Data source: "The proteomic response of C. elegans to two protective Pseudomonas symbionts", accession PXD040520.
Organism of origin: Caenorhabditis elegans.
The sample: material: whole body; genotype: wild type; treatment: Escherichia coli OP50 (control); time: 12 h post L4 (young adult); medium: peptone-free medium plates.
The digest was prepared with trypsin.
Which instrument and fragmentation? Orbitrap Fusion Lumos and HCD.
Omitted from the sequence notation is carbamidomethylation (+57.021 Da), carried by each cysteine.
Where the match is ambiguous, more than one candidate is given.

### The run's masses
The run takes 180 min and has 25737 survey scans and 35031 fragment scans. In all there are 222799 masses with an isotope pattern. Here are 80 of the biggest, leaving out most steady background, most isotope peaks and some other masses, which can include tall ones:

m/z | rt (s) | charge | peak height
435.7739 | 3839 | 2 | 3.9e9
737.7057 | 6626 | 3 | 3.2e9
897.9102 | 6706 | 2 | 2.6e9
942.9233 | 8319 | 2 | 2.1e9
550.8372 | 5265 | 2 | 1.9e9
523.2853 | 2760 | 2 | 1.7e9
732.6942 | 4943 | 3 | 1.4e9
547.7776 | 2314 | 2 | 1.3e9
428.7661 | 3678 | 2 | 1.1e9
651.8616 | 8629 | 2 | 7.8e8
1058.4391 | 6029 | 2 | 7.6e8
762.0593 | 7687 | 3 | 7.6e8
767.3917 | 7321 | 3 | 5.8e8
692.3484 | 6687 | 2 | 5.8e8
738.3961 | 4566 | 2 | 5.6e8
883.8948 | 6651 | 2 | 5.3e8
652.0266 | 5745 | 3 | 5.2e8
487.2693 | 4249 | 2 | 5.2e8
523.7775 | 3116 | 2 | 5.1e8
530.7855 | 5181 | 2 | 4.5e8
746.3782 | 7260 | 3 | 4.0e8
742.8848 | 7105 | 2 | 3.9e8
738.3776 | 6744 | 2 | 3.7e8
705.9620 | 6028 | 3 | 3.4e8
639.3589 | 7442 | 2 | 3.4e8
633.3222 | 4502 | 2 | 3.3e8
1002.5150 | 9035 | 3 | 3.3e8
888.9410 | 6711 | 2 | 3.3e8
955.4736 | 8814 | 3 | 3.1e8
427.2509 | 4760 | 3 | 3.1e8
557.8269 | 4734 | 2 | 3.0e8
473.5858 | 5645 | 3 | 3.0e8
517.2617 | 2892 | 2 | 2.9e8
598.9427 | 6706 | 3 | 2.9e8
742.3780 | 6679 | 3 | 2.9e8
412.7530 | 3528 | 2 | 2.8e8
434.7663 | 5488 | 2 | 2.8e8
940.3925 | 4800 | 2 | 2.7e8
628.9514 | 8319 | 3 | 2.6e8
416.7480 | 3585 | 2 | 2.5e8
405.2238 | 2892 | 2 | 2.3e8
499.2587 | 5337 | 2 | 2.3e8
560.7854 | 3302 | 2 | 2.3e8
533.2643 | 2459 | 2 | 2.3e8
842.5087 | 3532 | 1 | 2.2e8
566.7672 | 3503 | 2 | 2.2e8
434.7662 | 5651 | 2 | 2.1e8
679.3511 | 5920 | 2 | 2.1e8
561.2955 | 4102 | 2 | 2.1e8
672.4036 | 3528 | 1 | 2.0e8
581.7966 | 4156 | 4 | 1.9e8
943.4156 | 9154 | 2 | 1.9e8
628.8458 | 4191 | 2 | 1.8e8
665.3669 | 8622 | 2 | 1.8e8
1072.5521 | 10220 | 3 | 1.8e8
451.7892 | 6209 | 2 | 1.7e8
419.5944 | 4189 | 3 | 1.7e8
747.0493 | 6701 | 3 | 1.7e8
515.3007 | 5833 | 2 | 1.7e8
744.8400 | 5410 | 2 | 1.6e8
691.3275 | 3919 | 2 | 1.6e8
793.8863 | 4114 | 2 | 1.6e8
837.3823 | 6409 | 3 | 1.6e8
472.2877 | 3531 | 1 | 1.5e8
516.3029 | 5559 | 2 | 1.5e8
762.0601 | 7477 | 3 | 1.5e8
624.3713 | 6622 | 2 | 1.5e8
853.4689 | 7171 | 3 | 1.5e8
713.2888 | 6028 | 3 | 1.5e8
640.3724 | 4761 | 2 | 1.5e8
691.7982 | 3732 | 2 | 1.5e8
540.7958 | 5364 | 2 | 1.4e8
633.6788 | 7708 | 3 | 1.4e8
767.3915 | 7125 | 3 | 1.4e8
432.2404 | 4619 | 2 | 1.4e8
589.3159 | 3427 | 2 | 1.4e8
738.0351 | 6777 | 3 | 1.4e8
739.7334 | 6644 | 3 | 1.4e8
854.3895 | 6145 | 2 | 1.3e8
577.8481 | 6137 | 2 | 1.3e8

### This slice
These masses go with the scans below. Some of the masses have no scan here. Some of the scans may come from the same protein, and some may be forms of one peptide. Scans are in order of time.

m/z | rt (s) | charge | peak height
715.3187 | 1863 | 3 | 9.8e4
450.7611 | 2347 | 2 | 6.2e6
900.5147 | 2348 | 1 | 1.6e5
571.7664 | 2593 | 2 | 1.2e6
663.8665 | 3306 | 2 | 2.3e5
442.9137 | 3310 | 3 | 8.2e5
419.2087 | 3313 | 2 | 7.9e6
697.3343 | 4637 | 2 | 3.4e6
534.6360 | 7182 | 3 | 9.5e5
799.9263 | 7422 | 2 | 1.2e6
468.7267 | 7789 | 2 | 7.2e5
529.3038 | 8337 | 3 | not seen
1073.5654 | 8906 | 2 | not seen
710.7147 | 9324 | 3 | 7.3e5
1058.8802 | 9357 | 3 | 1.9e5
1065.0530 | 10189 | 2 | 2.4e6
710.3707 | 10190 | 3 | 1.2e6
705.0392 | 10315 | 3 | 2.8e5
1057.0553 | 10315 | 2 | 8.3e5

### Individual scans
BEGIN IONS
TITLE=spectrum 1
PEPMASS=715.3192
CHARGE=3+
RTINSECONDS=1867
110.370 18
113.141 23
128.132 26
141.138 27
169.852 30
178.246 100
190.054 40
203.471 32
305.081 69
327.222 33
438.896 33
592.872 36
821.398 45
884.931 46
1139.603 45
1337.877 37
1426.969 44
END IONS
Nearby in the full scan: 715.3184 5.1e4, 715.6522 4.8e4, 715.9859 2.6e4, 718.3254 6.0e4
Peak labels: no assignments
Call: no confident match

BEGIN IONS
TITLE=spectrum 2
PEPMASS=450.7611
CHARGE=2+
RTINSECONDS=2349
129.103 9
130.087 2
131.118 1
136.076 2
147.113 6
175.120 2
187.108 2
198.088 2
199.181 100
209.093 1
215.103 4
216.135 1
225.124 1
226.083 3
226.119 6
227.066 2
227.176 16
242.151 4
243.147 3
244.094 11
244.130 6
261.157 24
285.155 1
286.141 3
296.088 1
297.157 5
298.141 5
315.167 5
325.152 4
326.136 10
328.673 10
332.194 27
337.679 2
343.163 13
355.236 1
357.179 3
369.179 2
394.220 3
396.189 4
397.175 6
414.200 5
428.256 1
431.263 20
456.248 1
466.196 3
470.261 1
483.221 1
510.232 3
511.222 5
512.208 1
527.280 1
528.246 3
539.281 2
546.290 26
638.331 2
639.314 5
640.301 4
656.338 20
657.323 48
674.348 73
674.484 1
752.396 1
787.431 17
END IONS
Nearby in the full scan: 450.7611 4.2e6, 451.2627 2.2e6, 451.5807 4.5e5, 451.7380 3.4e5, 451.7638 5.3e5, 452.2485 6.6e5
Peak labels:
147.113,y1
261.157,y2
332.194,y3
431.263,y4
216.135,y4++
546.290,y5
674.348,y6
337.679,y6++
787.431,y7
394.220,y7++
227.176,b2
355.236,b3
470.261,b4
129.103,y1-H2O
130.087,y1-NH3
243.147,y2-H2O
244.130,y2-NH3
315.167,y3-NH3
656.338,y6-H2O
657.323,y6-NH3
328.673,y6-H2O++
199.181,a2
187.108,internal-DV-CO
215.103,internal-DV
242.151,internal-IQ
244.094,internal-QD
285.155,internal-VAN
286.141,internal-DVA
343.163,internal-QDV
357.179,internal-IQD
414.200,internal-QDVA
456.248,internal-IQDV
Call: LIQDVANK (firm, 99%)

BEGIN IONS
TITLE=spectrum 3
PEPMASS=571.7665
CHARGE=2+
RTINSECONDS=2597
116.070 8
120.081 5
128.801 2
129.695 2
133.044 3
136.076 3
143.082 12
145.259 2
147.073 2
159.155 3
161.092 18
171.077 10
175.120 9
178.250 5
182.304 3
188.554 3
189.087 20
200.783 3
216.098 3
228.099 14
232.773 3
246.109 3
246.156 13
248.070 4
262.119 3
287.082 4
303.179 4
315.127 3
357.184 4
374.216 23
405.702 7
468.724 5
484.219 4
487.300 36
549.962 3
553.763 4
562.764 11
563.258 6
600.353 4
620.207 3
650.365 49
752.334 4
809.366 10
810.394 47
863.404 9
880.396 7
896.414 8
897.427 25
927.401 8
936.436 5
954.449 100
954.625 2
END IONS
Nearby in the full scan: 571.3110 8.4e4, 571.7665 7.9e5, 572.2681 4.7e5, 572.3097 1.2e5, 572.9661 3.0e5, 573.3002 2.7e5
Peak labels:
175.120,y1
246.156,y2
374.216,y3
487.300,y4
650.365,y5
810.394,y6
405.702,y6++
897.427,y7
954.449,y8
189.087,b2
246.109,b3
880.396,y7-NH3
936.436,y8-H2O
468.724,y8-H2O++
171.077,b2-H2O
228.099,b3-H2O
315.127,b4-H2O
161.092,a2
562.764,p-H2O++
563.258,p-NH3++
248.070,internal-SC
133.044,Imm-C(cam)
136.076,Imm-Y
Call: STGSCYLQAR (firm, 99%)

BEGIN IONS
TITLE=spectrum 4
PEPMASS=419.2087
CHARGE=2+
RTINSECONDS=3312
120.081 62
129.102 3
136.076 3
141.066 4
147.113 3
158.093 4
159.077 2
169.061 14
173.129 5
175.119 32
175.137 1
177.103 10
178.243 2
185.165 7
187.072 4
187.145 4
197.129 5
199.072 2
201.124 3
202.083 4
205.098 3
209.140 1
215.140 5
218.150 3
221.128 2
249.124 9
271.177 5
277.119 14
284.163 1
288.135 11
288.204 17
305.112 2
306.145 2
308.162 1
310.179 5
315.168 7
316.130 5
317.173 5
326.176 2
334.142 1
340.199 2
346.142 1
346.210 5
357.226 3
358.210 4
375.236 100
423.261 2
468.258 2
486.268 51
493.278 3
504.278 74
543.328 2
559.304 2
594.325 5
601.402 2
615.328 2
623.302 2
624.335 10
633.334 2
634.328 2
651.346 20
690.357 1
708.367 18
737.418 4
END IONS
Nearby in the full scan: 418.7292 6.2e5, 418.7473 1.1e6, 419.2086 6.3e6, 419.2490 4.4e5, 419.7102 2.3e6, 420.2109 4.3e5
Peak labels:
175.119,y1
288.204,y2
375.236,y3
504.278,y4
651.346,y5
326.176,y5++
708.367,y6
187.072,b2
334.142,b3
158.093,y1-NH3
271.177,y2-NH3
357.226,y3-H2O
358.210,y3-NH3
486.268,y4-H2O
633.334,y5-H2O
317.173,y5-H2O++
690.357,y6-H2O
169.061,b2-H2O
316.130,b3-H2O
159.077,a2
306.145,a3
173.129,internal-SI-CO
177.103,internal-GF-CO
201.124,internal-SI
205.098,internal-GF
249.124,internal-FE-CO
277.119,internal-FE
120.081,Imm-F
Call: EGFESIR (firm, 99%)

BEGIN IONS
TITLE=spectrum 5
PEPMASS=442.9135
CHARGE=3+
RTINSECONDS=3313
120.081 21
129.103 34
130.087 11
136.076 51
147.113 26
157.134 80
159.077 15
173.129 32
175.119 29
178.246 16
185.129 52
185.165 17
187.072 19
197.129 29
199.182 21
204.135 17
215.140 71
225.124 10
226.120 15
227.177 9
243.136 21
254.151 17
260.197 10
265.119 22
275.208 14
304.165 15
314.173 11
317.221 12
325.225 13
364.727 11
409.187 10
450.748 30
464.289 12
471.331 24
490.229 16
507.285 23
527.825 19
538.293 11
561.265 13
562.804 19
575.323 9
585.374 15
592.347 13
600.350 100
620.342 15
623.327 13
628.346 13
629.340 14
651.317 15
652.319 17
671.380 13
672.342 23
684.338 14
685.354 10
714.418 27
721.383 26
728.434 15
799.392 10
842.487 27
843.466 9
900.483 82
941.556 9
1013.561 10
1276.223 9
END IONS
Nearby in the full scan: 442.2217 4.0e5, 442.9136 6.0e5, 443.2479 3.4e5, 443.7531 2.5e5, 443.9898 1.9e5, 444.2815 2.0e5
Peak labels:
147.113,y1
275.208,y2
471.331,y4
585.374,y5
714.418,y6
843.466,y7
900.483,y8
450.748,y8++
1013.561,y9
507.285,y9++
628.346,y11++
185.129,b2
314.173,b3
129.103,y1-H2O
130.087,y1-NH3
562.804,y10-H2O++
157.134,a2
325.225,internal-PVK
Call: ALEIGEENPVKK (firm, 99%)

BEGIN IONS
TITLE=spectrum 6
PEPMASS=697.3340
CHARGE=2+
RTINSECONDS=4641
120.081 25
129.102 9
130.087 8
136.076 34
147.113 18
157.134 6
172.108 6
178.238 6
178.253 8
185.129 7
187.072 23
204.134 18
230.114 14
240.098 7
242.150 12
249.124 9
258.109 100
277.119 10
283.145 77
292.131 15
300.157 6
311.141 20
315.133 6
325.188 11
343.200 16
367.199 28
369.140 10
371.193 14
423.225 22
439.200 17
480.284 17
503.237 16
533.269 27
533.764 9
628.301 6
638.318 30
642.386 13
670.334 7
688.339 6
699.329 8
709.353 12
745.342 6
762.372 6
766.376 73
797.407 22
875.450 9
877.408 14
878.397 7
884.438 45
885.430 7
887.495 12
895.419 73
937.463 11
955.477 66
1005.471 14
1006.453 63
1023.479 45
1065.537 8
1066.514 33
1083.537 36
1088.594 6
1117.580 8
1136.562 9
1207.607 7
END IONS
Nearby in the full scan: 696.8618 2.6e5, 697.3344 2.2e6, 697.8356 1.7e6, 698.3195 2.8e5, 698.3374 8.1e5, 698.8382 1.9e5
Peak labels:
147.113,y1
423.225,y3
638.318,y5
709.353,y6
766.376,y7
895.419,y8
1023.479,y9
1136.562,y10
1207.607,y11
187.072,b2
258.109,b3
371.193,b4
628.301,b6
129.102,y1-H2O
130.087,y1-NH3
533.269,y4-H2O
877.408,y8-H2O
878.397,y8-NH3
1005.471,y9-H2O
1006.453,y9-NH3
503.237,y9-H2O++
240.098,b3-H2O
230.114,a3
343.200,a4
157.134,internal-AL-CO
185.129,internal-AL
242.150,internal-LQ
249.124,internal-FE-CO
277.119,internal-FE
300.157,internal-DAL
315.133,internal-QEG
120.081,Imm-F
Call: ADALQEGASQFEK (firm, 99%)

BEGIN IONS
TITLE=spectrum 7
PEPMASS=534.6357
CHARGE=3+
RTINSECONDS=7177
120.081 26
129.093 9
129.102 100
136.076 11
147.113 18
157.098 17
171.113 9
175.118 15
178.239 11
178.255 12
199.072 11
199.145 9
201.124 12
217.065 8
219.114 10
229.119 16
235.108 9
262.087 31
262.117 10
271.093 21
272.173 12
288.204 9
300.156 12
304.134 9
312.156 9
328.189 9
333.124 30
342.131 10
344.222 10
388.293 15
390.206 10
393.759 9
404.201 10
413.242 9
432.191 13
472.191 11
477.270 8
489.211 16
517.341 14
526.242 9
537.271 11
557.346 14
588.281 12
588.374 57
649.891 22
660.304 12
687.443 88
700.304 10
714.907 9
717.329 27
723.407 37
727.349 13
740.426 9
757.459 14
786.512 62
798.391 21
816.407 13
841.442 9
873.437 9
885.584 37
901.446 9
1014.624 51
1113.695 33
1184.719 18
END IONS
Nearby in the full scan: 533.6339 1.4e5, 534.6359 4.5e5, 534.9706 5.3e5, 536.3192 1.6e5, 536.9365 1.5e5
Peak labels:
147.113,y1
388.293,y3
517.341,y4
588.374,y5
687.443,y6
344.222,y6++
786.512,y7
393.759,y7++
885.584,y8
1014.624,y9
1113.695,y10
557.346,y10++
1184.719,y11
649.891,y12++
723.407,y13++
157.098,b2
304.134,b3
489.211,b5
588.281,b6
717.329,b7
816.407,b8
472.191,b5-NH3
700.304,b7-NH3
798.391,b8-H2O
129.102,a2
171.113,internal-AV
199.145,internal-VV
201.124,internal-VE-CO
229.119,internal-VE
262.087,internal-M(ox)N
300.156,internal-AVE
328.189,internal-VEV
333.124,internal-M(ox)NA
413.242,internal-VAEL
432.191,internal-VM(ox)NA
Call: GVM(ox)NAVEVVVAELKK (firm, 99%)

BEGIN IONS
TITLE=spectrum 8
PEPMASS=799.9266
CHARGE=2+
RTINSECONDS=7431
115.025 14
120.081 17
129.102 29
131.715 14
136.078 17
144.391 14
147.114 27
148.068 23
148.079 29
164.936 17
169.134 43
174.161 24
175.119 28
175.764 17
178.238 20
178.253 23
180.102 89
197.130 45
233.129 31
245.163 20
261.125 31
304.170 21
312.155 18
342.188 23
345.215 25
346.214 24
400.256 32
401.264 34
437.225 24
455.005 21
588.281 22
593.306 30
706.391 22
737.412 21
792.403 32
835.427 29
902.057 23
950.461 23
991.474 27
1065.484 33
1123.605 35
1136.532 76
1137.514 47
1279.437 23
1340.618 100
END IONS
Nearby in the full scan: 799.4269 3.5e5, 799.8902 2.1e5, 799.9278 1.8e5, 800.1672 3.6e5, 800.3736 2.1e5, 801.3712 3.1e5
Peak labels: no assignments
Call: no reliable match

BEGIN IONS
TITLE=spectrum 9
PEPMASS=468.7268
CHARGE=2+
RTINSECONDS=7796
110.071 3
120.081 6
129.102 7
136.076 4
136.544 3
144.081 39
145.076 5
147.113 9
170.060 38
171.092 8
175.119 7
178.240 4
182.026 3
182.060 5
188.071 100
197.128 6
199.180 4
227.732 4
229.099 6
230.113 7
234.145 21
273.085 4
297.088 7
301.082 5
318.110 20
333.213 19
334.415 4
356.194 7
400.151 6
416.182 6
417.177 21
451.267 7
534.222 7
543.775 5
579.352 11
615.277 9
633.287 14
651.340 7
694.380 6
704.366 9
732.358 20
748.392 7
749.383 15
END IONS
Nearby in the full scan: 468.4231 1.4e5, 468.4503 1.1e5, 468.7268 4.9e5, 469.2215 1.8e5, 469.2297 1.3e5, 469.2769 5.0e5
Peak labels: no assignments
Call: not identified

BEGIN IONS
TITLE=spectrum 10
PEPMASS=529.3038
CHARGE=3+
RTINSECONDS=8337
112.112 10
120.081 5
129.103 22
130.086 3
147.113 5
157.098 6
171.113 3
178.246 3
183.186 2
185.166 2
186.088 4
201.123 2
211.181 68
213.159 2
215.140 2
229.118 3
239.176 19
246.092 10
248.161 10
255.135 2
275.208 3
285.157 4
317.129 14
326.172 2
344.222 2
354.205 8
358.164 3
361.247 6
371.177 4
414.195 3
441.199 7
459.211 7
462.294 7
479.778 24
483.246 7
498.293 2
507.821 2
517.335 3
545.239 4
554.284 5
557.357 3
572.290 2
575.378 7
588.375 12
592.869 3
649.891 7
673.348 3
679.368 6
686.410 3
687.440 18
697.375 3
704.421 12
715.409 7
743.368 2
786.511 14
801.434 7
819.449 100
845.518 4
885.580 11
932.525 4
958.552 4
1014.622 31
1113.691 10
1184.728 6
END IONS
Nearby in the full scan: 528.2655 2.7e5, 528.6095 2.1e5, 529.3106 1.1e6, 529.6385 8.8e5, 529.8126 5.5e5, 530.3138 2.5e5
Compared with scan 7, this peptide measures about 16.00 Da lighter. Recurring here: that scan's y6, y6++, y7, y8, y9, y10, y11 and y12++. Shifted by that mass, divided by the ion's charge: that scan's b6 to 572.290, y13++ to 715.409.
Peak labels:
147.113,y1
275.208,y2
517.335,y4
588.375,y5
687.440,y6
344.222,y6++
786.511,y7
885.580,y8
1014.622,y9
1113.691,y10
1184.728,y11
592.869,y11++
649.891,y12++
715.409,y13++
157.098,b2
572.290,b6
130.086,y1-NH3
129.103,a2
285.157,internal-NAV
317.129,internal-MNA
Call: GVMNAVEVVVAELKK (firm, 99%)

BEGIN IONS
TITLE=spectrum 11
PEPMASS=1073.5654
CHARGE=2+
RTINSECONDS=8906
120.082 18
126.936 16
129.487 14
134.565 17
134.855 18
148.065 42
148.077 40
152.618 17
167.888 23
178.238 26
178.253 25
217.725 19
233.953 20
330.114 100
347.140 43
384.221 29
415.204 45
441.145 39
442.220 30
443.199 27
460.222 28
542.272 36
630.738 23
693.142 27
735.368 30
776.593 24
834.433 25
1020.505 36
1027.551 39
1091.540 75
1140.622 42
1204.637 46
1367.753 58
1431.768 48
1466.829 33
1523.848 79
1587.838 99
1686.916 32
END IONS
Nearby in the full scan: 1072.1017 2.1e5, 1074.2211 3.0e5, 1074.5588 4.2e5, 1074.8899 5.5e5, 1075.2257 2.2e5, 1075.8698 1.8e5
Peak labels:
735.368,y7
834.433,y8
1020.505,y10
1091.540,y11
1204.637,y12
1431.768,y14
1587.838,y16
1686.916,y17
347.140,b3
460.222,b4
384.221,y4-CH4SO
1140.622,y12-CH4SO
1367.753,y14-CH4SO
1466.829,y15-CH4SO
1523.848,y16-CH4SO
330.114,b3-NH3
442.220,b4-H2O
443.199,b4-NH3
542.272,b5-NH3
Call: QAM(ox)LVGVNLLADAVSVTM(ox)GPK (good, 90%)

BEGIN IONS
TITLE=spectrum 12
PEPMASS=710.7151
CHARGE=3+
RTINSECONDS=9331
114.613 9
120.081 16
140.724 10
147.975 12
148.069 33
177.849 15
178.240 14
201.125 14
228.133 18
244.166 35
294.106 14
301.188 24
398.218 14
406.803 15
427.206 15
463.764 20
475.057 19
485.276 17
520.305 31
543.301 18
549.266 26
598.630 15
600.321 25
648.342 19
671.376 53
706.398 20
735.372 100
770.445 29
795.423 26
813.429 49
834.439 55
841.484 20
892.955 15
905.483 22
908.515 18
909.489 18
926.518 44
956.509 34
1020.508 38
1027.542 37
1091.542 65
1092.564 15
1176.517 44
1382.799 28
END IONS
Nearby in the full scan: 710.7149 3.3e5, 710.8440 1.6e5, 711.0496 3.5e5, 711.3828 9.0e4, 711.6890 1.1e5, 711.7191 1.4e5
Compared with scan 11, the neutral mass is about 15.99 Da lighter. The peaks in common include scan 11's y7, y8, y10 and y11.
Peak labels:
244.166,y2
301.188,y3
549.266,y5
648.342,y6
735.372,y7
834.439,y8
905.483,y9
1020.508,y10
1091.542,y11
543.301,b5
600.321,b6
813.429,b8
926.518,b9
485.276,y5-CH4SO
671.376,y7-CH4SO
770.445,y8-CH4SO
841.484,y9-CH4SO
956.509,y10-CH4SO
1027.542,y11-CH4SO
427.206,b4-NH3
795.423,b8-H2O
908.515,b9-H2O
909.489,b9-NH3
201.125,internal-VT
228.133,internal-NL
Call: QAMLVGVNLLADAVSVTM(ox)GPK (firm, 99%)

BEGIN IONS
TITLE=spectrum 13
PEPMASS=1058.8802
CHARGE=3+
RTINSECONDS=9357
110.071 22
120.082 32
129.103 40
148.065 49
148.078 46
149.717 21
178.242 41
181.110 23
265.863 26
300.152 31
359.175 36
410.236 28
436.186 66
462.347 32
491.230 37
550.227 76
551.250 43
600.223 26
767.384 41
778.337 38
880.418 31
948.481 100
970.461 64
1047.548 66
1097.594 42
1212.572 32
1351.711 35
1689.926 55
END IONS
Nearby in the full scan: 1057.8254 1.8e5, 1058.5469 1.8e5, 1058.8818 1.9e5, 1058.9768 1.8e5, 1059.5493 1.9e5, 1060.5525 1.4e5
Peak labels:
551.250,y5
948.481,y9
1047.548,y10
1097.594,b10
129.103,y1-H2O
767.384,b7-H2O
1351.711,b13-NH3
Call: KVTTPEEIAQVATISAN(deam)GDTVVGNLISDAMK as its M+1 isotope (tentative, 60%)

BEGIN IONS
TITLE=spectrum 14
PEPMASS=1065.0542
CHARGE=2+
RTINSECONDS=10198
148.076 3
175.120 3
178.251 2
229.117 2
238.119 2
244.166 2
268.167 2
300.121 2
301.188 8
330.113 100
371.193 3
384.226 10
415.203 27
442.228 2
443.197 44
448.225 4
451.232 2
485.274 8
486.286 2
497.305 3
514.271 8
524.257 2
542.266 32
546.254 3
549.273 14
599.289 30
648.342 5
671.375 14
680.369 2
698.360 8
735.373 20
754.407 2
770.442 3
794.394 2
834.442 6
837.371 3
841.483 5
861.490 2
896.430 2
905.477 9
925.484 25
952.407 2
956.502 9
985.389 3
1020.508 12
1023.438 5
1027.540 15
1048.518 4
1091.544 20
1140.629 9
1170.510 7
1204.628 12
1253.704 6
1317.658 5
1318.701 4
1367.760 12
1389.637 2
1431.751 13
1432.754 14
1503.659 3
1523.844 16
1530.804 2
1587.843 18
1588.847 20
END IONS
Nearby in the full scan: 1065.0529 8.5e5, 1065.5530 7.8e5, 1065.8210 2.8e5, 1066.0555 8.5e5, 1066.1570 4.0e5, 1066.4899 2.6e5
Against scan 12, the neutral mass is about 1.03 Da lighter. The peaks in common include that scan's y3, y5, y6, y7, y8, y9, y10 and y11. Shifted by that mass: scan 12's b5 to 542.266, b6 to 599.289, b9 to 925.484.
Peak labels:
244.166,y2
301.188,y3
448.225,y4
549.273,y5
648.342,y6
735.373,y7
834.442,y8
905.477,y9
1020.508,y10
1091.544,y11
1204.628,y12
1431.751,y14
1587.843,y16
330.113,b3
443.197,b4
542.266,b5
599.289,b6
698.360,b7
925.484,b9
384.226,y4-CH4SO
485.274,y5-CH4SO
671.375,y7-CH4SO
770.442,y8-CH4SO
841.483,y9-CH4SO
956.502,y10-CH4SO
1027.540,y11-CH4SO
1140.629,y12-CH4SO
1367.760,y14-CH4SO
1523.844,y16-CH4SO
524.257,b5-H2O
794.394,b8-H2O
861.490,b9-CH4SO
415.203,a4
514.271,a5
371.193,internal-LADA
1432.754,y14 iso1
1588.847,y16 iso1
Call: (pyro)-QAM(ox)LVGVNLLADAVSVTM(ox)GPK (firm, 99%)

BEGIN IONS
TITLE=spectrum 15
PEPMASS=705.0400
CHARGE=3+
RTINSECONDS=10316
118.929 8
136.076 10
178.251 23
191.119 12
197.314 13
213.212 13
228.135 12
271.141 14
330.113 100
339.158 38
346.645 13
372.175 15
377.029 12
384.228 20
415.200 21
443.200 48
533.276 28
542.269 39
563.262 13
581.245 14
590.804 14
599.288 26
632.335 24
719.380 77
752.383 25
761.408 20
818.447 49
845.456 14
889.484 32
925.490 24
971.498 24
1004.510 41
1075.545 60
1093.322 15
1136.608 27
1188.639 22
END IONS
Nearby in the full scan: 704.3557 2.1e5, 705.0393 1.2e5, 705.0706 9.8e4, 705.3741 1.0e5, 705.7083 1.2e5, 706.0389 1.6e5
Relative to scan 14, the neutral mass is about 16.00 Da lighter. Recurring here: scan 14's b3, b4, b5, b6 and b9. Moved by the same mass: that scan's y5 to 533.276, y6 to 632.335, y7 to 719.380, y8 to 818.447, y9 to 889.484.
Peak labels:
533.276,y5
632.335,y6
719.380,y7
818.447,y8
889.484,y9
1004.510,y10
1075.545,y11
1188.639,y12
330.113,b3
443.200,b4
542.269,b5
599.288,b6
925.490,b9
415.200,y4-NH3
228.135,internal-NL
271.141,internal-GVN
384.228,internal-GVNL
Call: (pyro)-QAM(ox)LVGVNLLADAVSVTMGPK (firm, 99%)

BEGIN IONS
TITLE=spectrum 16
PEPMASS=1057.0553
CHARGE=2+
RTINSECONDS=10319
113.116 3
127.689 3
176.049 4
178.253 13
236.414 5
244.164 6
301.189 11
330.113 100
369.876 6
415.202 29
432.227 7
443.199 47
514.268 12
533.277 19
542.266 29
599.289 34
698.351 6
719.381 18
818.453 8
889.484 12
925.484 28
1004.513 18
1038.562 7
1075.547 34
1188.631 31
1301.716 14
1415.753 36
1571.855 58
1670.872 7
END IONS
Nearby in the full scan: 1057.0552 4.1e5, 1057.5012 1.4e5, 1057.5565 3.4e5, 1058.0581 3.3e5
The same neutral mass as scan 15, at another charge and at about the same time. The peaks in common include scan 15's b9, y5, y7, y8, y9, y10, y11 and y12.
Peak labels:
244.164,y2
301.189,y3
432.227,y4
533.277,y5
719.381,y7
818.453,y8
889.484,y9
1004.513,y10
1075.547,y11
1188.631,y12
1301.716,y13
1415.753,y14
1571.855,y16
330.113,b3
443.199,b4
542.266,b5
599.289,b6
698.351,b7
925.484,b9
1038.562,b10
415.202,y4-NH3
514.268,a5
Call: (pyro)-QAM(ox)LVGVNLLADAVSVTMGPK (firm, 99%)

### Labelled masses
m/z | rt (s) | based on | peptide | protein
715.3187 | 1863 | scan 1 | no label | -
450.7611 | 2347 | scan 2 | LIQDVANK | hsp-60
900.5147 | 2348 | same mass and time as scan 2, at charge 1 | LIQDVANK | hsp-60
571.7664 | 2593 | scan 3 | STGSCYLQAR | EGF-like domain-containing protein (Q21884)
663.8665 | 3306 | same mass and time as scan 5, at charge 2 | ALEIGEENPVKK | C27H6.8
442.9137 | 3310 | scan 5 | ALEIGEENPVKK | C27H6.8
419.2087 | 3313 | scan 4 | EGFESIR | hsp-60
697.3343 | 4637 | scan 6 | ADALQEGASQFEK | snb-1
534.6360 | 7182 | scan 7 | GVM(ox)NAVEVVVAELKK | hsp-60
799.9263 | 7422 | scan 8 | no label | -
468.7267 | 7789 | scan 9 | no label | -
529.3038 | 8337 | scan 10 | GVMNAVEVVVAELKK | hsp-60
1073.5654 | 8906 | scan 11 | QAM(ox)LVGVNLLADAVSVTM(ox)GPK | hsp-60
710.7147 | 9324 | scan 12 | QAMLVGVNLLADAVSVTM(ox)GPK | hsp-60
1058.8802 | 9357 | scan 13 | KVTTPEEIAQVATISAN(deam)GDTVVGNLISDAMK as its M+1 isotope (uncertain) | hsp-60, if the peptide is right
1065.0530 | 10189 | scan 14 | (pyro)-QAM(ox)LVGVNLLADAVSVTM(ox)GPK | hsp-60
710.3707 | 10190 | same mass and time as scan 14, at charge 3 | (pyro)-QAM(ox)LVGVNLLADAVSVTM(ox)GPK | hsp-60
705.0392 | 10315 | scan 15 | (pyro)-QAM(ox)LVGVNLLADAVSVTMGPK | hsp-60
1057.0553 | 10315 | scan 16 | (pyro)-QAM(ox)LVGVNLLADAVSVTMGPK | hsp-60

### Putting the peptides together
- Scans 2, 4, 7, 10, 11, 12, 14, 15 and 16: 4 peptides of Chaperonin homolog Hsp-60, mitochondrial (hsp-60, P50140). These scans cover residues 29-49, 88-95, 117-123 and 134-148 of its 568 residues. Scan 13 may belong here too.